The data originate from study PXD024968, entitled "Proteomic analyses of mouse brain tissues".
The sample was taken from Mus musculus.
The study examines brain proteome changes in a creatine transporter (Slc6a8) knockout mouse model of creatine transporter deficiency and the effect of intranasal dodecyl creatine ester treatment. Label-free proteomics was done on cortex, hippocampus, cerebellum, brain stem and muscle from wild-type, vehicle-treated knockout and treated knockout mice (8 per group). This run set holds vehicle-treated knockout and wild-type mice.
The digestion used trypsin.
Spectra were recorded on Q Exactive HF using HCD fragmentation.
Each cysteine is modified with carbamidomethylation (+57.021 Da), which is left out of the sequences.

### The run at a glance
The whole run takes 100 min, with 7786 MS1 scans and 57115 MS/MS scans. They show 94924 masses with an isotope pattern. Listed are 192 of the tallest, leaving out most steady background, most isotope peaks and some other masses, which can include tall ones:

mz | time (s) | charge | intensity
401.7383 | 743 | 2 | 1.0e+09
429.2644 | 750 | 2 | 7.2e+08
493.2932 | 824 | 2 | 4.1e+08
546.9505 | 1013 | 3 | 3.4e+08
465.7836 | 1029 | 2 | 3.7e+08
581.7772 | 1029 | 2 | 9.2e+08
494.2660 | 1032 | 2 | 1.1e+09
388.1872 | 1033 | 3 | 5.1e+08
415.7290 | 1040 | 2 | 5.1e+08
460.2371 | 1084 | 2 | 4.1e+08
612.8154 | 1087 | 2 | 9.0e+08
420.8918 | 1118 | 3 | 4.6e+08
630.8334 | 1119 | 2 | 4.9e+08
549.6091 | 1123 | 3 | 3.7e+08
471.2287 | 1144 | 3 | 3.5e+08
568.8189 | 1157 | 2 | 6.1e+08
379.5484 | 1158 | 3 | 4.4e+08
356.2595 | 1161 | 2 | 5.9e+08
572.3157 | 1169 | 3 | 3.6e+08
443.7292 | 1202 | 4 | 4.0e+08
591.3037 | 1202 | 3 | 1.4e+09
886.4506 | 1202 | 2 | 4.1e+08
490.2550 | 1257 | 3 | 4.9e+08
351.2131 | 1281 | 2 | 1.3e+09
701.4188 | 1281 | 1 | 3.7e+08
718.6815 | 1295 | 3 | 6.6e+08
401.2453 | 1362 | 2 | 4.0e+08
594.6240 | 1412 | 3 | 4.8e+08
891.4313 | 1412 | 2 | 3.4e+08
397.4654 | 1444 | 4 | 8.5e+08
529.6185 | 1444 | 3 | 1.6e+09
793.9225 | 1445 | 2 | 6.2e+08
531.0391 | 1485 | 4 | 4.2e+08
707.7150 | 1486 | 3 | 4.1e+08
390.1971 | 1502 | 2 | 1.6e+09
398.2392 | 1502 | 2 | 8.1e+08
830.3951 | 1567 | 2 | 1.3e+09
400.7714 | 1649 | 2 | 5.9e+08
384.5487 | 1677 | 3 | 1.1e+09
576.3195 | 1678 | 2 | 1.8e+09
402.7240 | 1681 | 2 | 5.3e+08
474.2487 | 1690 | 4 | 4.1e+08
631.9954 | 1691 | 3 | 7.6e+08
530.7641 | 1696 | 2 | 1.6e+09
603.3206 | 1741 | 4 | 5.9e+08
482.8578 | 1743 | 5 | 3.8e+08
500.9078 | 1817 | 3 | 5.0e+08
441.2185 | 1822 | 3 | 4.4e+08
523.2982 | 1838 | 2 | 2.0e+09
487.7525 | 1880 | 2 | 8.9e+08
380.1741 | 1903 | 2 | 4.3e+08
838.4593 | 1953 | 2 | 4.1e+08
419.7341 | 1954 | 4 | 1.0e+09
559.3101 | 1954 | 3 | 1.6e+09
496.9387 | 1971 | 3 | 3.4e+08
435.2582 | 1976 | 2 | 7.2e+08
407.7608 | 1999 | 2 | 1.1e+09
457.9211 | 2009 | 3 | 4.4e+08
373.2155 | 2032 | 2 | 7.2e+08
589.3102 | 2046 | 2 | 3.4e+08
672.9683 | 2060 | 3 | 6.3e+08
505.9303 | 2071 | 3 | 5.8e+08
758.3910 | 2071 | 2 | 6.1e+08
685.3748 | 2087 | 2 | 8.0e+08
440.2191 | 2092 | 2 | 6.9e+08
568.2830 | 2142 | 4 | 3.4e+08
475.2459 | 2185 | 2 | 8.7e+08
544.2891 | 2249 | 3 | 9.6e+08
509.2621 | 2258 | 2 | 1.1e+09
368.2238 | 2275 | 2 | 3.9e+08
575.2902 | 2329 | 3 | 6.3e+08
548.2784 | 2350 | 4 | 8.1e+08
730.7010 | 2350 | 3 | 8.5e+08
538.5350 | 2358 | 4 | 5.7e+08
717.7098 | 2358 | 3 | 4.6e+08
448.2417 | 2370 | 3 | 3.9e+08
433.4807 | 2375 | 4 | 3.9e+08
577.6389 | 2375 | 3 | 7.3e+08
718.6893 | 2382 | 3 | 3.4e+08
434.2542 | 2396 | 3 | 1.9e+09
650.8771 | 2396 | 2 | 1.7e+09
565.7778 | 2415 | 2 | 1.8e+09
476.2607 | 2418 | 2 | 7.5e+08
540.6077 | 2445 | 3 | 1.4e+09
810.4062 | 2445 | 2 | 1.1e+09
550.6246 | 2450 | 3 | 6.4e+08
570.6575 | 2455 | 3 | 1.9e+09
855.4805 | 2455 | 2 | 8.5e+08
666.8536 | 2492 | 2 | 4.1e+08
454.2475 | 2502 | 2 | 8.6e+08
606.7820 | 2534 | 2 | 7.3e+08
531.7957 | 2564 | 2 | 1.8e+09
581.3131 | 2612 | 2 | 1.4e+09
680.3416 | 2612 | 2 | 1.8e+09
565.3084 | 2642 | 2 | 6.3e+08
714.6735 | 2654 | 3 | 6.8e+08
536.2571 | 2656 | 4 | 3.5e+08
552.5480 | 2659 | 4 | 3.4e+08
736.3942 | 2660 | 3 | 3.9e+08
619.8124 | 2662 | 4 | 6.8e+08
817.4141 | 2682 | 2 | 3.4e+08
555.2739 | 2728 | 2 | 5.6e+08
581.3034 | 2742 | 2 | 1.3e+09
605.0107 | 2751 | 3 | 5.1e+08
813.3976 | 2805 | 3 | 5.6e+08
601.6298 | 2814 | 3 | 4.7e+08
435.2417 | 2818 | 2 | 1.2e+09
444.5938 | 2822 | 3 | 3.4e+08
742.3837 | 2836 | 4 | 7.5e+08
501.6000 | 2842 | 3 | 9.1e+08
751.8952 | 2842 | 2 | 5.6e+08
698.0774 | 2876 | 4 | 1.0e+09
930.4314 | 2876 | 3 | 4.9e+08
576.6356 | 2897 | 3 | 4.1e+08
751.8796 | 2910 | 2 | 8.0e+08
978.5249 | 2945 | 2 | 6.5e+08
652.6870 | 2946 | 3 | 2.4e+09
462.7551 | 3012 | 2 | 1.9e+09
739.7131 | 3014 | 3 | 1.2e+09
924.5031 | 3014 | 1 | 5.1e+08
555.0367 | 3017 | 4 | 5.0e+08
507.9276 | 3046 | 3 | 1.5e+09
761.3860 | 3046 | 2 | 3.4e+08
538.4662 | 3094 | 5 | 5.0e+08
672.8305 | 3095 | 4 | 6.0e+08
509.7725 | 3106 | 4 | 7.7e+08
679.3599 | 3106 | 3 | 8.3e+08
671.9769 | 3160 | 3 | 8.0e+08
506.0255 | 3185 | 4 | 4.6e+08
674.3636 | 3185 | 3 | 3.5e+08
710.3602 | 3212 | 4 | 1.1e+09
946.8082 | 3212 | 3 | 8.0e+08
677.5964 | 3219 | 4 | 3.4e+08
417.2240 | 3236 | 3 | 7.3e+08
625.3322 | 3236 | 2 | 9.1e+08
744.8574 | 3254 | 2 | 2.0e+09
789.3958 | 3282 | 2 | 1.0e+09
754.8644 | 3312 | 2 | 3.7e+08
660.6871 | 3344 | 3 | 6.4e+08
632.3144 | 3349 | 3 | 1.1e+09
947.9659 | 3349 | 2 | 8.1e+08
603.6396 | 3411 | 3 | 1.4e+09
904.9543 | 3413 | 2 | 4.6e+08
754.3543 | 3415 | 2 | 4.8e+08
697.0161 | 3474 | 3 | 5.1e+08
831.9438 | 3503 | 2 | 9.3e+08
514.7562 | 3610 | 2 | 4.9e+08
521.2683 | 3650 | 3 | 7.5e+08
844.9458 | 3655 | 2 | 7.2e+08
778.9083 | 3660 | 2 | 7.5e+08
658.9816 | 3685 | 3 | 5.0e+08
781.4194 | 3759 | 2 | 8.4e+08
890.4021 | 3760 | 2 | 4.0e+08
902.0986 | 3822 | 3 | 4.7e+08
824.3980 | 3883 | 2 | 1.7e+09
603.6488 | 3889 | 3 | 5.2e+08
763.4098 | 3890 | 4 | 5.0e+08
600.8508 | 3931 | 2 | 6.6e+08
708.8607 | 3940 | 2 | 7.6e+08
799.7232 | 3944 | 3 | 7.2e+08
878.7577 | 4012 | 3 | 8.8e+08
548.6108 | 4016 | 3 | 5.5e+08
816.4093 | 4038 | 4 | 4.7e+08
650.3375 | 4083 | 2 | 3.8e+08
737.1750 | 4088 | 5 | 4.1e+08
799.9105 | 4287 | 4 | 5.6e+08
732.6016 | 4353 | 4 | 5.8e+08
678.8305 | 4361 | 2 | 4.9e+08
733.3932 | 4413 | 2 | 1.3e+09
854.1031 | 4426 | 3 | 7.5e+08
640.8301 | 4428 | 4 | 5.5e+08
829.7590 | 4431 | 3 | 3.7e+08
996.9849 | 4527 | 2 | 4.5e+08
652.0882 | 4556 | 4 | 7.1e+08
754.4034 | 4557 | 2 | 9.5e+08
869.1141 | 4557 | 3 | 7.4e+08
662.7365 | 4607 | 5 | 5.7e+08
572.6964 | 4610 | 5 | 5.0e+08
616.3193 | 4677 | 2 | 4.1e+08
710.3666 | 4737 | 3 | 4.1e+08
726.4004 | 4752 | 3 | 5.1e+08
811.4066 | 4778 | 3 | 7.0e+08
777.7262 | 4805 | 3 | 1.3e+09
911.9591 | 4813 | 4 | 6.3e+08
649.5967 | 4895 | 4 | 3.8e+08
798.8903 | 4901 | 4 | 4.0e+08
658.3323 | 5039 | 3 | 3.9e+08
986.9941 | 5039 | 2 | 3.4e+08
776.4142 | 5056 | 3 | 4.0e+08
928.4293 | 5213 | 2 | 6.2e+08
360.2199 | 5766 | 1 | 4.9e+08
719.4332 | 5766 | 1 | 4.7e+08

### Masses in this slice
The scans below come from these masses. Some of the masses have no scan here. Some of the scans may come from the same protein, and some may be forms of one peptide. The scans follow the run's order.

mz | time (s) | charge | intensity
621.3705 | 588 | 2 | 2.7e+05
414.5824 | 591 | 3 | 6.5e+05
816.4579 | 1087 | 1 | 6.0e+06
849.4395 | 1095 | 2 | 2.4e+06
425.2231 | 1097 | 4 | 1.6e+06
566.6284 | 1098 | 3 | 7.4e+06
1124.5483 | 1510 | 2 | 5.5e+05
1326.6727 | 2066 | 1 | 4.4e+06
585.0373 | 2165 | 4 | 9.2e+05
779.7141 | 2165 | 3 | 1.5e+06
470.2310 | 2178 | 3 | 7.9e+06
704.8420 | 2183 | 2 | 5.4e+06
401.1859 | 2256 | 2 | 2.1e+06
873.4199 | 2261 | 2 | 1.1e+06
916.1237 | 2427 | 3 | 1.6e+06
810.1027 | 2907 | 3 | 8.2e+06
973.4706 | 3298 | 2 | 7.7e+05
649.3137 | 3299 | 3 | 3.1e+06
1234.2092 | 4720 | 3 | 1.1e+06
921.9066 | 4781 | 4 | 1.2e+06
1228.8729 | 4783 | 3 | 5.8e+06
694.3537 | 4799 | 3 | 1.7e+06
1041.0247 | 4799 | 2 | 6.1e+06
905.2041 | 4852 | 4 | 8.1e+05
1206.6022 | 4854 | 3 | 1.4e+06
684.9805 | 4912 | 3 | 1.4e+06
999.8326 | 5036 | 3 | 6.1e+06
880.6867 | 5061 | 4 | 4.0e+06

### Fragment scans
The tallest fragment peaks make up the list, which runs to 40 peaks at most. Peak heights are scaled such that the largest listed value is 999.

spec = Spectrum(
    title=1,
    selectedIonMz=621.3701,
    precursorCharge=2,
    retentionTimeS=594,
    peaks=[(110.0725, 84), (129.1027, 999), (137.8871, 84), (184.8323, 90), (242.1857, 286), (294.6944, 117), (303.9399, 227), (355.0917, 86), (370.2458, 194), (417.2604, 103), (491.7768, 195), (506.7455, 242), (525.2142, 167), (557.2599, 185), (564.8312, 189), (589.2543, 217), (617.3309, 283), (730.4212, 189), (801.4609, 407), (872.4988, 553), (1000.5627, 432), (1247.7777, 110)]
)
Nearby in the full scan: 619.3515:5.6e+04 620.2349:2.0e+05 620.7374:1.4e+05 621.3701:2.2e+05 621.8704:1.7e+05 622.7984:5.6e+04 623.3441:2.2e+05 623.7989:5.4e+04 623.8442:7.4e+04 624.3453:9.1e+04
Match: LKQAAIAEKNR
Match probability: 99%
From: Myomesin-1 (Myom1, Q62234)
Ion assignments: 242.19 b2 | 370.25 b3 | 417.26 y3 | 491.78 y9-H2O++ | 564.83 y10++ | 617.33 y5 | 730.42 y6 | 801.46 y7 | 872.50 y8 | 1000.56 y9

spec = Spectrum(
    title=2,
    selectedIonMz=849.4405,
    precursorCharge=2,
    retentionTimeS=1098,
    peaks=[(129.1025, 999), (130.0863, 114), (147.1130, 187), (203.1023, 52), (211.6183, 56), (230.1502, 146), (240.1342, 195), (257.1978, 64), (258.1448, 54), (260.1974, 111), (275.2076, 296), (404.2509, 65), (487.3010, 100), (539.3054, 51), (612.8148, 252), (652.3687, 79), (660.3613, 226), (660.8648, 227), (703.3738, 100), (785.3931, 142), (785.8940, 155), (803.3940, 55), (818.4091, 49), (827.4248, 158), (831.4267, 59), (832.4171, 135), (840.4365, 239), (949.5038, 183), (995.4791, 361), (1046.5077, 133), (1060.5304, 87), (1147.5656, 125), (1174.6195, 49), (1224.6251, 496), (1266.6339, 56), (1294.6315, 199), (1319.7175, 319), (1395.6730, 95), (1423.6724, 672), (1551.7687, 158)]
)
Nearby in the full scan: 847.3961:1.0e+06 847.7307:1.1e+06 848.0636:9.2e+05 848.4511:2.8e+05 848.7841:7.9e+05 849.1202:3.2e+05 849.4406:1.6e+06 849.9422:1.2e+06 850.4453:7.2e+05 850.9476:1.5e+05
Match: TTSTLQREETFEKK
Match probability: 90%
From: Myomesin-1 (Myom1, Q62234)
Ion assignments: 129.10 y1-H2O | 130.09 y1-NH3 | 147.11 y1 | 203.10 b2 | 257.20 y2-H2O | 275.21 y2 | 404.25 y3 | 652.37 y5 | 840.44 prec-H2O++ | 1046.51 b9 | 1147.57 b10 | 1266.63 a11 | 1294.63 b11 | 1395.67 a12 | 1423.67 b12 | 1551.77 b13

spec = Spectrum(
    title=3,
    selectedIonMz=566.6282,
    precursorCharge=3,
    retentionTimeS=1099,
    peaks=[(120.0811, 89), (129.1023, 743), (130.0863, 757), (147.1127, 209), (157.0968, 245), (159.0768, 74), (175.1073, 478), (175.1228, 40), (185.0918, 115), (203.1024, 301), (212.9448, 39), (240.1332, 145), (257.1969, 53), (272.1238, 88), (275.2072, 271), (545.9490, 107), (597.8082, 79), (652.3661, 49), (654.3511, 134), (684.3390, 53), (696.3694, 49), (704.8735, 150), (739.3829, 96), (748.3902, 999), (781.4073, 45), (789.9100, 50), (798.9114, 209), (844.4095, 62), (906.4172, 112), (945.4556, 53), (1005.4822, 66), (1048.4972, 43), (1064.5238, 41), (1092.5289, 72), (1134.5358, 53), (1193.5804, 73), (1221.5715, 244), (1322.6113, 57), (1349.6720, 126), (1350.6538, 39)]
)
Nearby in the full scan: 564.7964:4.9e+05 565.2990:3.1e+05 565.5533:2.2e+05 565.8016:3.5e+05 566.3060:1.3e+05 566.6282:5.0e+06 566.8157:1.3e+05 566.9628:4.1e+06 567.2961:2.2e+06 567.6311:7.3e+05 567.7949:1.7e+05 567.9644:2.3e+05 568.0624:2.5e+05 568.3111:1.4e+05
The same neutral mass as scan 2, in a different charge state and at about the same time. Shared peaks include scan 2's b2, y1, y2 and y5.
Match: TTSTLQREETFEKK
Match probability: 99%
From: Myomesin-1 (Myom1, Q62234)
Ion assignments: 120.08 imm(F) | 129.10 y1-H2O | 130.09 y1-NH3 | 147.11 y1 | 175.11 a2 | 185.09 b2-H2O | 203.10 b2 | 257.20 y2-H2O | 272.12 b3-H2O | 275.21 y2 | 597.81 y9++ | 652.37 y5 | 654.35 y10++ | 704.87 y11++ | 739.38 y12-H2O++ | 748.39 y12++ | 781.41 y6 | 789.91 y13-H2O++ | 798.91 y13++

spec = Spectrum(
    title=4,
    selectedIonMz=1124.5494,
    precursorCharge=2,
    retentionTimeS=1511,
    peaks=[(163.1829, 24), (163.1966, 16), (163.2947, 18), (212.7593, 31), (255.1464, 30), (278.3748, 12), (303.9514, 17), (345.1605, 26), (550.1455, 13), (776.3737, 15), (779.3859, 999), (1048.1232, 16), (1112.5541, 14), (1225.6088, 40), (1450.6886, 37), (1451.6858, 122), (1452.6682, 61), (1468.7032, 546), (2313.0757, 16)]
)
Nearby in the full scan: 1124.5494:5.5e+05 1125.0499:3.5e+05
Match: no peptide assigned

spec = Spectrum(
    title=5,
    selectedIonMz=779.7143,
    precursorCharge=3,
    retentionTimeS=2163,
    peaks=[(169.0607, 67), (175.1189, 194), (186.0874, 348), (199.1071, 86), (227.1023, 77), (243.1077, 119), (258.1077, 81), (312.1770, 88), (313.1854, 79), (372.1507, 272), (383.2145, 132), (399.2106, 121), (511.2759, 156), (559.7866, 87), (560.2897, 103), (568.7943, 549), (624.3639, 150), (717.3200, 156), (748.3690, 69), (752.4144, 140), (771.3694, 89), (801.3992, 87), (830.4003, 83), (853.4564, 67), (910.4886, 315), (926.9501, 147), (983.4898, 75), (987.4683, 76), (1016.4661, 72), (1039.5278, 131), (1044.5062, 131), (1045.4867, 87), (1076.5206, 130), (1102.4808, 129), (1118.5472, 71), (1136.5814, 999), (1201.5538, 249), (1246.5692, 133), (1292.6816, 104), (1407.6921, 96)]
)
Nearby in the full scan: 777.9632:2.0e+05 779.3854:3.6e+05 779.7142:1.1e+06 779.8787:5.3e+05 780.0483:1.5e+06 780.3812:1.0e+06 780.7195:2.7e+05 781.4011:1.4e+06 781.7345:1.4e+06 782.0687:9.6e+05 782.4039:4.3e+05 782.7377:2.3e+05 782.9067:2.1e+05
Match: NAGEIGEMKDGVPEGTQLQAHR
Match probability: 99%
From: a variant or close relative of Y-box-binding protein 3 (Ybx3, Q9JKB3)
Ion assignments: 169.06 b2-NH3 | 175.12 y1 | 186.09 b2 | 199.11 internal PE-CO | 227.10 internal PE | 243.11 b3 | 258.11 internal AGE | 312.18 y2 | 313.19 internal LQA | 372.15 b4 | 383.21 y3 | 511.28 y4 | 559.79 y10-H2O++ | 560.29 y10-H2O++ iso1 | 568.79 y10++ | 624.36 y5 | 752.41 y6 | 853.46 y7 | 910.49 y8 | 926.95 y17++ | 983.49 y18++ | 1039.53 y9 | 1076.52 y20++ | 1102.48 b11 | 1136.58 y10 | 1201.55 b12 | 1292.68 y12 | 1407.69 y13

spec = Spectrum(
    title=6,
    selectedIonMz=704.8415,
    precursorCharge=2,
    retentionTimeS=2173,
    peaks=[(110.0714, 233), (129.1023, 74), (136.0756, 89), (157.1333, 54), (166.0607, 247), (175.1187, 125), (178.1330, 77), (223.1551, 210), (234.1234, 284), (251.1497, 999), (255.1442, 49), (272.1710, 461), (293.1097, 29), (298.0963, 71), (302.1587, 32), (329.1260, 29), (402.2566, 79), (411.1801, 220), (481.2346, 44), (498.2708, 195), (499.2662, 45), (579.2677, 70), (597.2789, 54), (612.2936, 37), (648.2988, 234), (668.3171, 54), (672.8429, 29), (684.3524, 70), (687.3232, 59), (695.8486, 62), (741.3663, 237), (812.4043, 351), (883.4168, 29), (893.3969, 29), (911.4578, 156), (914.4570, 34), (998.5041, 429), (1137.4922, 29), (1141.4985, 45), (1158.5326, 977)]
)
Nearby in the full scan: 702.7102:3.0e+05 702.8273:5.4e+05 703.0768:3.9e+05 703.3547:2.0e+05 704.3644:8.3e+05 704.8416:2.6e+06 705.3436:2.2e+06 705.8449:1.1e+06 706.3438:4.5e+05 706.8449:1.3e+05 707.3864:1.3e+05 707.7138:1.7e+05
Match: LHCSVAGWPEPR
Match probability: 99%
From: Myomesin-1 (Myom1, Q62234)
Ion assignments: 110.07 imm(H) | 175.12 y1 | 223.16 a2 | 251.15 b2 | 255.14 y2-NH3 | 272.17 y2 | 298.10 internal HC | 411.18 b3 | 481.23 y4-NH3 | 498.27 y4 | 579.27 b5-H2O | 597.28 b5 | 648.30 y11++ | 668.32 b6 | 741.37 y6 | 812.40 y7 | 998.50 y9 | 1141.50 y10-NH3 | 1158.53 y10

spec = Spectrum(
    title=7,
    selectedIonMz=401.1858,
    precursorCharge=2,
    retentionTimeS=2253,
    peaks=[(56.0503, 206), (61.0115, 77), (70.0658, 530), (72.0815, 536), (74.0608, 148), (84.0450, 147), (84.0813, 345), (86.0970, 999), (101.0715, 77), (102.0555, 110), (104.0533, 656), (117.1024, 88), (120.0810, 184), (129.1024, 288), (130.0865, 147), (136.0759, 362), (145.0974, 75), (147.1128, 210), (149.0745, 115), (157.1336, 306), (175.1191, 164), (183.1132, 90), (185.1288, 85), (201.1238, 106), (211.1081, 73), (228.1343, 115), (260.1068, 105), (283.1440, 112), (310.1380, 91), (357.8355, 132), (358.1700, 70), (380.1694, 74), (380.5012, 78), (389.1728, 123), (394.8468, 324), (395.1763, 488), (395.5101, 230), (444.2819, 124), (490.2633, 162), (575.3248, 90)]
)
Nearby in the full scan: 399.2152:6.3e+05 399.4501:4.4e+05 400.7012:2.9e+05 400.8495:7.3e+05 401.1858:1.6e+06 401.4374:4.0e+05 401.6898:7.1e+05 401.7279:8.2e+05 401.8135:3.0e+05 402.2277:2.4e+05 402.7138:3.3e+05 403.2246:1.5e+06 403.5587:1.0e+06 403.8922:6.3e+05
Match: unidentified

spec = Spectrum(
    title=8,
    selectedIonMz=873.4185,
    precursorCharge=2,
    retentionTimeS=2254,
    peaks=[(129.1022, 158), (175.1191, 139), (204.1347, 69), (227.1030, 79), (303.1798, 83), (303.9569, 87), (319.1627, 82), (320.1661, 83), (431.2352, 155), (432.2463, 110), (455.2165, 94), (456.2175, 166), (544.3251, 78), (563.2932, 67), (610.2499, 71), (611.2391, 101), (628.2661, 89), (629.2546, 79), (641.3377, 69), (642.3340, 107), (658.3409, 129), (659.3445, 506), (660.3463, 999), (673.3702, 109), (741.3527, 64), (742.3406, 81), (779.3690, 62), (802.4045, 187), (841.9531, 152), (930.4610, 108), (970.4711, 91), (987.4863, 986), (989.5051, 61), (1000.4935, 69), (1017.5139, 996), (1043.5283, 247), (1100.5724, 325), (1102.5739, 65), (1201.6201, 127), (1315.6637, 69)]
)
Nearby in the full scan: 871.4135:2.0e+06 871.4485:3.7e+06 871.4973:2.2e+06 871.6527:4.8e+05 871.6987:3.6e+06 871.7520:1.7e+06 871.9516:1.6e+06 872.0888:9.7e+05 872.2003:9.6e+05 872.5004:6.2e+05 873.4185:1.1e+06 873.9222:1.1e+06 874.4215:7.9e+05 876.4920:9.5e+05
Match: LSDDNTIGQEEIQQR
Match probability: 99%
From: Spectrin alpha chain, non-erythrocytic 1 (Sptan1, P16546)
Ion assignments: 175.12 y1 | 303.18 y2 | 431.24 y3 | 544.33 y4 | 628.27 b6-H2O | 658.34 y11++ | 673.37 y5 | 741.35 b7-H2O | 802.40 y6 | 930.46 y7 | 970.47 y8-NH3 | 987.49 y8 | 1100.57 y9 | 1201.62 y10 | 1315.66 y11

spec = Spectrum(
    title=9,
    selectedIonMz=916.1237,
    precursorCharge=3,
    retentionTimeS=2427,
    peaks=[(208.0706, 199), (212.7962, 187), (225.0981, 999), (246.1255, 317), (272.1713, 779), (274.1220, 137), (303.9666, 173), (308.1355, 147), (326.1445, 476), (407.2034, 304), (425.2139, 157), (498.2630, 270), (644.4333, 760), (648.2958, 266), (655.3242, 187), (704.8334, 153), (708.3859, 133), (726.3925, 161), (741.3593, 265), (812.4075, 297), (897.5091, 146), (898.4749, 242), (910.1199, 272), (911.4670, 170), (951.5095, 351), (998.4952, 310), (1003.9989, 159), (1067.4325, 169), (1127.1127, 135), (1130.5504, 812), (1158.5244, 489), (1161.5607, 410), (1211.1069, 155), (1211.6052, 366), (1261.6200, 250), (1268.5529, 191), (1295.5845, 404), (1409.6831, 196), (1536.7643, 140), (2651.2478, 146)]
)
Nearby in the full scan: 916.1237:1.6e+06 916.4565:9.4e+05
Relative to scan 6, the neutral mass is about 1337.68 Da heavier. The peaks in common include scan 6's y2, y4, y6, y7, y9, y10 and y11++.
Match: SHTVWEKENVKLHCSVAGWPEPR
Match probability: 99%
From: Myomesin-1 (Myom1, Q62234)
Ion assignments: 225.10 b2 | 272.17 y2 | 308.14 b3-H2O | 326.14 b3 | 407.20 b4-H2O | 425.21 b4 | 498.26 y4 | 648.30 y11++ | 704.83 y12++ | 726.39 b12++ | 741.36 y6 | 812.41 y7 | 910.12 prec-H2O+++ | 911.47 y8 | 998.50 y9 | 1004.00 y17++ | 1158.52 y10 | 1161.56 y19++ | 1211.11 y20++ | 1211.61 y20++ iso1 | 1261.62 y21++ | 1295.58 y11 | 1536.76 y13

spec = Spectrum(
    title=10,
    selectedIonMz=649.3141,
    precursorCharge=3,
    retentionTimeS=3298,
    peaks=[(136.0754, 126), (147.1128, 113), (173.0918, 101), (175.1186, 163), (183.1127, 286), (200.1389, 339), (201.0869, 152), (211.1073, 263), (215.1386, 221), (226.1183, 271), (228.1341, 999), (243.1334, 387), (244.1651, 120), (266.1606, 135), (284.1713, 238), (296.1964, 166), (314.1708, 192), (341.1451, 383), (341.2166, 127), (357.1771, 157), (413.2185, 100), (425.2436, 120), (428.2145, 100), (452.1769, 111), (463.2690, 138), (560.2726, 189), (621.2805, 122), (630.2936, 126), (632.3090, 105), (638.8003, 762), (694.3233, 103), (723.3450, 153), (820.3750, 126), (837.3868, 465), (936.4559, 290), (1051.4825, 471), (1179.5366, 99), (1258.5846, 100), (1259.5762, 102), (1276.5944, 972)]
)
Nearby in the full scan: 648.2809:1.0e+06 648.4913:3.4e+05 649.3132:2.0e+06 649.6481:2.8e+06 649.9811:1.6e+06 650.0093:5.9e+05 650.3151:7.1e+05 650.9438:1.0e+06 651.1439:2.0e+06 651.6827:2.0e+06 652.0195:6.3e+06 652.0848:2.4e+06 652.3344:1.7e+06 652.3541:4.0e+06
Match: INLEAEPQDVNYFEHK
Match probability: 99%
From: PDZ and LIM domain protein 3 (Pdlim3, A0A1B0GSX6)
Ion assignments: 136.08 imm(Y) | 147.11 y1 | 173.09 internal EA-CO | 200.14 a2 | 201.09 internal EA | 211.11 b2-NH3 | 215.14 internal LE-CO | 226.12 internal PQ | 228.13 b2 | 243.13 internal LE | 266.16 y2-H2O | 284.17 y2 | 314.17 internal LEA | 341.15 internal PQD | 341.22 b3 | 357.18 internal NLE | 428.21 internal NLEA | 630.29 y10-NH3++ | 638.80 y10++ | 694.32 y11-H2O++ | 723.35 y5 | 837.39 y6 | 936.46 y7 | 1051.48 y8 | 1179.54 y9 | 1258.58 y10-H2O | 1259.58 y10-NH3 | 1276.59 y10

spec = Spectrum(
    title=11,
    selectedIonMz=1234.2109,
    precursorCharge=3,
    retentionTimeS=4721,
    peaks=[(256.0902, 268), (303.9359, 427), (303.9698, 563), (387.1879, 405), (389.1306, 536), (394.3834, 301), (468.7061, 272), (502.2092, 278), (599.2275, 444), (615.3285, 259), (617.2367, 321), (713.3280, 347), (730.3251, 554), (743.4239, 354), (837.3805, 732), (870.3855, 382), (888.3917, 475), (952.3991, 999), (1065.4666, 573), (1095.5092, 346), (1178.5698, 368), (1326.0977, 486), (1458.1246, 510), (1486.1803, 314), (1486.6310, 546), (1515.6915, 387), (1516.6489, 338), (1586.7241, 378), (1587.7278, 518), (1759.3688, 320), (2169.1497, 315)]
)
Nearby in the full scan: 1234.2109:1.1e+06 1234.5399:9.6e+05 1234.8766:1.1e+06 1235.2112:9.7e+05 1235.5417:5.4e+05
Match: DLGTDDLGTYSCDVTDTDGIASSYLIDEEEM[Oxidation]KR
Match probability: 90%
From: Myomesin-1 (Myom1, Q62234)
Ion assignments: 387.19 b4 | 389.13 internal GTDD | 502.21 b5 | 599.23 b6-H2O | 617.24 b6 | 730.33 b7 | 837.38 y6 | 870.39 b9-H2O | 888.39 b9 | 952.40 y7 | 1178.57 y9 | 1515.69 y12 | 1586.72 y13 | 1587.73 y13 iso1

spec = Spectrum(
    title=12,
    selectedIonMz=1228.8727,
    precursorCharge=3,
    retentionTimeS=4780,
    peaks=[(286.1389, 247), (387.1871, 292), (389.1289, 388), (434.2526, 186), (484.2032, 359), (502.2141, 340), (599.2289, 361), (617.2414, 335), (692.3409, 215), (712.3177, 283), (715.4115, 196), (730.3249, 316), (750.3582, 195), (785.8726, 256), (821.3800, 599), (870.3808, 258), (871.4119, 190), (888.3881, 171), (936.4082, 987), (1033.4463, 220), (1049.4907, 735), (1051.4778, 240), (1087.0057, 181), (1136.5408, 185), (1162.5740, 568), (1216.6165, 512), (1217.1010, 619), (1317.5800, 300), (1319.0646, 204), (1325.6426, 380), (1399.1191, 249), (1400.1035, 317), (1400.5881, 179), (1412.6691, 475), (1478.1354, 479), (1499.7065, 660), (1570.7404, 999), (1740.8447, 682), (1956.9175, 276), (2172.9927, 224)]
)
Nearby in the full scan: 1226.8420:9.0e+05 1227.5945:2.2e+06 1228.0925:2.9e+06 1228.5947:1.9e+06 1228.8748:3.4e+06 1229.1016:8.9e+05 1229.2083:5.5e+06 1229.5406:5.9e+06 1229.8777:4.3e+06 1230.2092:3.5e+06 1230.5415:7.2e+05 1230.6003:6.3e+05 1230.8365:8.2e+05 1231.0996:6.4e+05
Relative to scan 11, the neutral mass is about 16.01 Da lighter. The peaks in common include that scan's b4, b5, b6, b7 and b9. Shifted by that mass: that scan's y6 to 821.38, y9 to 1162.57, y12 to 1499.71, y13 to 1570.74.
Match: DLGTDDLGTYSCDVTDTDGIASSYLIDEEEMKR
Match probability: 99%
From: Myomesin-1 (Myom1, Q62234)
Ion assignments: 286.14 b3 | 387.19 b4 | 389.13 internal GTDD | 434.25 y3 | 484.20 b5-H2O | 502.21 b5 | 599.23 b6-H2O | 617.24 b6 | 692.34 y5 | 712.32 b7-H2O | 730.32 b7 | 750.36 y12++ | 785.87 y13++ | 821.38 y6 | 870.38 b9-H2O | 888.39 b9 | 936.41 y7 | 1033.45 b10-H2O | 1049.49 y8 | 1087.01 y19++ | 1136.54 y20++ | 1162.57 y9 | 1317.58 y23++ | 1325.64 y10 | 1399.12 y24++ | 1412.67 y11 | 1478.14 y26++ | 1499.71 y12 | 1570.74 y13 | 1740.84 y15 | 1956.92 y17 | 2172.99 y19

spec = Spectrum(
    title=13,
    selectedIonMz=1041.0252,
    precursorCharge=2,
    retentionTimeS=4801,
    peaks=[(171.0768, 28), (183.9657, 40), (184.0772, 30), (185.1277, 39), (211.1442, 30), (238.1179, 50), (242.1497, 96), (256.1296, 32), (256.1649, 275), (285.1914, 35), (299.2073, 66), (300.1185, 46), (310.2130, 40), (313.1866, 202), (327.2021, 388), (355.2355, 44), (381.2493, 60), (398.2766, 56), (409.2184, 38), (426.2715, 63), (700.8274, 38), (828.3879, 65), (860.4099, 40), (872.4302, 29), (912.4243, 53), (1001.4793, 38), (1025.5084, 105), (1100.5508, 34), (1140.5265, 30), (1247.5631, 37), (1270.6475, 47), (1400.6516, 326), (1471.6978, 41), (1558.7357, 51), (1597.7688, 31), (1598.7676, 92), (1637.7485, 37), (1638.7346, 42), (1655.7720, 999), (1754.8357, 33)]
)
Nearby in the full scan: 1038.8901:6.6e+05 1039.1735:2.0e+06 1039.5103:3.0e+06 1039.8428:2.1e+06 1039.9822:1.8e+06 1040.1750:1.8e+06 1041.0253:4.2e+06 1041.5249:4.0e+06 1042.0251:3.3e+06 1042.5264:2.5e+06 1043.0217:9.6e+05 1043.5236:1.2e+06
Match: AAIAVPSAPYDITCLESFR
Match probability: 99%
From: a variant or close relative of Myomesin-1 (Myom1, Q62234)
Ion assignments: 185.13 internal AI | 238.12 internal PSA-H2O | 256.13 internal PSA | 256.16 b3 | 299.21 a4 | 327.20 b4 | 355.24 internal AIAV | 381.25 internal IAVP | 398.28 a5 | 409.22 y3 | 426.27 b5 | 700.83 y11++ | 828.39 y14++ | 912.42 y7 | 1025.51 y8 | 1140.53 y9 | 1400.65 y11 | 1471.70 y12 | 1637.75 y14-H2O | 1638.73 y14-NH3 | 1655.77 y14 | 1754.84 y15

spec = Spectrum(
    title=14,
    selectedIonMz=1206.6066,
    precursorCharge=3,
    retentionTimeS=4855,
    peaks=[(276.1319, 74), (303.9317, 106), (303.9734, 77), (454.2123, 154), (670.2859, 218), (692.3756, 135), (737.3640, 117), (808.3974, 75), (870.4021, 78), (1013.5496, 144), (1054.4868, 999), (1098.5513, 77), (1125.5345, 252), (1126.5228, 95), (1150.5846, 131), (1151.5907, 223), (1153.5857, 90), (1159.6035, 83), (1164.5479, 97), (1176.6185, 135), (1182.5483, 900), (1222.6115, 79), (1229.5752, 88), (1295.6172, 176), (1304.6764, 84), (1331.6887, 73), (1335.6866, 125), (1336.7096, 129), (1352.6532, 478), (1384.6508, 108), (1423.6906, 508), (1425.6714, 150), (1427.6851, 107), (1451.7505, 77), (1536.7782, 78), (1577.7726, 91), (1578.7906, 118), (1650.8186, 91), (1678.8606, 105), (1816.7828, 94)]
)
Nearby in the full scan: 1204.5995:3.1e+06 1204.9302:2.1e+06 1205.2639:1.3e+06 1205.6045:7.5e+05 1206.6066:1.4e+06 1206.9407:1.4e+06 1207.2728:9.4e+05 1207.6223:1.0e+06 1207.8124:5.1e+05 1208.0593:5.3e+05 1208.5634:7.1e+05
Match: ISNLKENTLYQFQVSAMNIAGLGAPSTVSECFK
Match probability: 99%
From: Myomesin-1 (Myom1, Q62234)
Ion assignments: 276.13 internal QF | 454.21 y3 | 670.29 y5 | 870.40 y7 | 1013.55 b9 | 1054.49 y9 | 1125.53 y10 | 1153.59 b21-NH3++ | 1159.60 b10-NH3 | 1164.55 y11-H2O | 1176.62 b10 | 1182.55 y11 | 1295.62 y12 | 1304.68 b11 | 1352.65 y13 | 1423.69 y14 | 1451.75 b12 | 1536.78 y15 | 1650.82 y16 | 1678.86 b14

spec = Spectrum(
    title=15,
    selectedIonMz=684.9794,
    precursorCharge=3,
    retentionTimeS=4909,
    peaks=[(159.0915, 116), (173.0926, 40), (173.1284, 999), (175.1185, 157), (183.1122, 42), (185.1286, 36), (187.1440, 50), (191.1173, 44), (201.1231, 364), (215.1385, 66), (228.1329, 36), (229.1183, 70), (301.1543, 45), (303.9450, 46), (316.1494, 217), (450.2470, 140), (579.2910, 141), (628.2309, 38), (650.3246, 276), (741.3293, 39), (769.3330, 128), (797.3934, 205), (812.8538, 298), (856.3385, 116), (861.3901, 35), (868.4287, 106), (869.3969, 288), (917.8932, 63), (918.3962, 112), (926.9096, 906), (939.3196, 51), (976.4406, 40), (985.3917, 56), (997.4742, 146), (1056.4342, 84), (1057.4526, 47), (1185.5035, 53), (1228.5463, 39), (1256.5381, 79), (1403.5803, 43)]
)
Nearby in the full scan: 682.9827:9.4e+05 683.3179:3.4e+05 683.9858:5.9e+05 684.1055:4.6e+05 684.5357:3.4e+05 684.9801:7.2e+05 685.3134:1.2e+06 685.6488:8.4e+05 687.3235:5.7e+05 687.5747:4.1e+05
Match: TVDLSGQAFDEAFAEFQR plus a sodium ion in place of a proton (+21.982 Da), site not determined
Match probability: 90%
From: Myomesin-1 (Myom1, Q62234)
Ion assignments: 173.13 a2 | 175.12 y1 | 183.11 b2-H2O | 201.12 b2 | 229.12 internal DL | 316.15 b3 | 450.25 y3 | 579.29 y4 | 650.32 y5 | 769.33 y13++ | 797.39 y6 | 812.85 y14++ | 868.43 y7 | 869.40 y15++ | 918.40 y16-NH3++ | 926.91 y16++ | 976.44 y17++ | 997.47 y8 | 1185.50 b11 | 1228.55 a12 | 1256.54 b12

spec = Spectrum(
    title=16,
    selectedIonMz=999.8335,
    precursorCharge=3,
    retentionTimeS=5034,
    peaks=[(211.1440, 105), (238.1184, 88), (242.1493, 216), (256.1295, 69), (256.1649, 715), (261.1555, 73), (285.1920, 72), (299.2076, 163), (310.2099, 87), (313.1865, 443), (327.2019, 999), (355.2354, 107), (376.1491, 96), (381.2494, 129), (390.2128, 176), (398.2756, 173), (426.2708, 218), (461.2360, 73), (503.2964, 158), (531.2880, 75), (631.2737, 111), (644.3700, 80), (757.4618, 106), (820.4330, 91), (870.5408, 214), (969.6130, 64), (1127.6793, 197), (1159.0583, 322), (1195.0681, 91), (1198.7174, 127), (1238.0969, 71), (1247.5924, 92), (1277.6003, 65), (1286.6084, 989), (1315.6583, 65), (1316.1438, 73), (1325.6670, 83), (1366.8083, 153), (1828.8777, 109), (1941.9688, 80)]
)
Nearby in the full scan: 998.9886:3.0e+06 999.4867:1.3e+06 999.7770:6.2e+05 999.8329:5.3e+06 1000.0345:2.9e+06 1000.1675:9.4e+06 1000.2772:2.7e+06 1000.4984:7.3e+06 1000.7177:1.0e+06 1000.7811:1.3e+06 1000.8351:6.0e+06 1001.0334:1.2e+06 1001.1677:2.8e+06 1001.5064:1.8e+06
Compared with scan 13, this peptide measures about 916.44 Da heavier. Shared peaks include that scan's b3, b4 and b5. Shifted by that mass, divided by the ion's charge: that scan's y3 to 1325.67 (y11 here), y7 to 1828.88 (y15 here), y8 to 1941.97 (y16 here), y11++ to 1159.06 (y19++ here), y14++ to 1286.61 (y22++ here).
Match: AAIAVPSAPYDITCLESFRDSMVLGWK
Match probability: 90%
From: a variant or close relative of Myomesin-1 (Myom1, Q62234)
Ion assignments: 238.12 internal PSA-H2O | 256.13 internal PSA | 256.16 b3 | 299.21 a4 | 327.20 b4 | 355.24 internal AIAV | 376.15 internal PYD | 381.25 internal IAVP | 390.21 y3 | 398.28 a5 | 426.27 b5 | 503.30 y4 | 631.27 internal PSAPYD | 820.43 y7 | 1159.06 y19++ | 1238.10 y21++ | 1277.60 y22-H2O++ | 1286.61 y22++ | 1325.67 y11 | 1828.88 y15 | 1941.97 y16

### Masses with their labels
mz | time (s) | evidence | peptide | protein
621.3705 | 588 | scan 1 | LKQAAIAEKNR | Myom1
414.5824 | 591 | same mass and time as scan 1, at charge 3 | LKQAAIAEKNR | Myom1
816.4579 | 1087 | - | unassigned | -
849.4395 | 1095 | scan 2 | TTSTLQREETFEKK | Myom1
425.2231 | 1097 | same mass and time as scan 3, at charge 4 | TTSTLQREETFEKK | Myom1
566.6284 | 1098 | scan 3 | TTSTLQREETFEKK | Myom1
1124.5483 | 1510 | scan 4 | unassigned | -
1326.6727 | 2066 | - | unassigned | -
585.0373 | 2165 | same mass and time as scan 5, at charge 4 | NAGEIGEMKDGVPEGTQLQAHR | a variant or close relative of Ybx3
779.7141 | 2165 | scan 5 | NAGEIGEMKDGVPEGTQLQAHR | a variant or close relative of Ybx3
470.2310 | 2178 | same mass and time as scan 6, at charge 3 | LHCSVAGWPEPR | Myom1
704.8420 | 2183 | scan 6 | LHCSVAGWPEPR | Myom1
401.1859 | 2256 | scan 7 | unassigned | -
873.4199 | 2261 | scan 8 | LSDDNTIGQEEIQQR | Sptan1
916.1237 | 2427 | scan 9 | SHTVWEKENVKLHCSVAGWPEPR | Myom1
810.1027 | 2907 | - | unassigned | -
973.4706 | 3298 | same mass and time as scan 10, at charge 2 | INLEAEPQDVNYFEHK | Pdlim3
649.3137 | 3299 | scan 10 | INLEAEPQDVNYFEHK | Pdlim3
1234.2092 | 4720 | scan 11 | DLGTDDLGTYSCDVTDTDGIASSYLIDEEEM[Oxidation]KR | Myom1
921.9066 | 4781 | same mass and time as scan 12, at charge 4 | DLGTDDLGTYSCDVTDTDGIASSYLIDEEEMKR | Myom1
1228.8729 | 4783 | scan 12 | DLGTDDLGTYSCDVTDTDGIASSYLIDEEEMKR | Myom1
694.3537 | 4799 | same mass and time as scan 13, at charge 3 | AAIAVPSAPYDITCLESFR | a variant or close relative of Myom1
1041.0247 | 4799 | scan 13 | AAIAVPSAPYDITCLESFR | a variant or close relative of Myom1
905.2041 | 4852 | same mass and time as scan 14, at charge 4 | ISNLKENTLYQFQVSAMNIAGLGAPSTVSECFK | Myom1
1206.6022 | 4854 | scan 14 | ISNLKENTLYQFQVSAMNIAGLGAPSTVSECFK | Myom1
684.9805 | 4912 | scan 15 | TVDLSGQAFDEAFAEFQR, carrying a sodium ion in place of a proton (+21.982 Da) at an undetermined site | Myom1
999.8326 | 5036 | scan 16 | AAIAVPSAPYDITCLESFRDSMVLGWK | a variant or close relative of Myom1
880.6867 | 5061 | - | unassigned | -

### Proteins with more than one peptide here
- Scans 1, 2, 3, 6, 9, 11, 12, 13, 14, 15 and 16: 9 peptides of Myomesin-1 (Myom1, Q62234) or of its close relatives.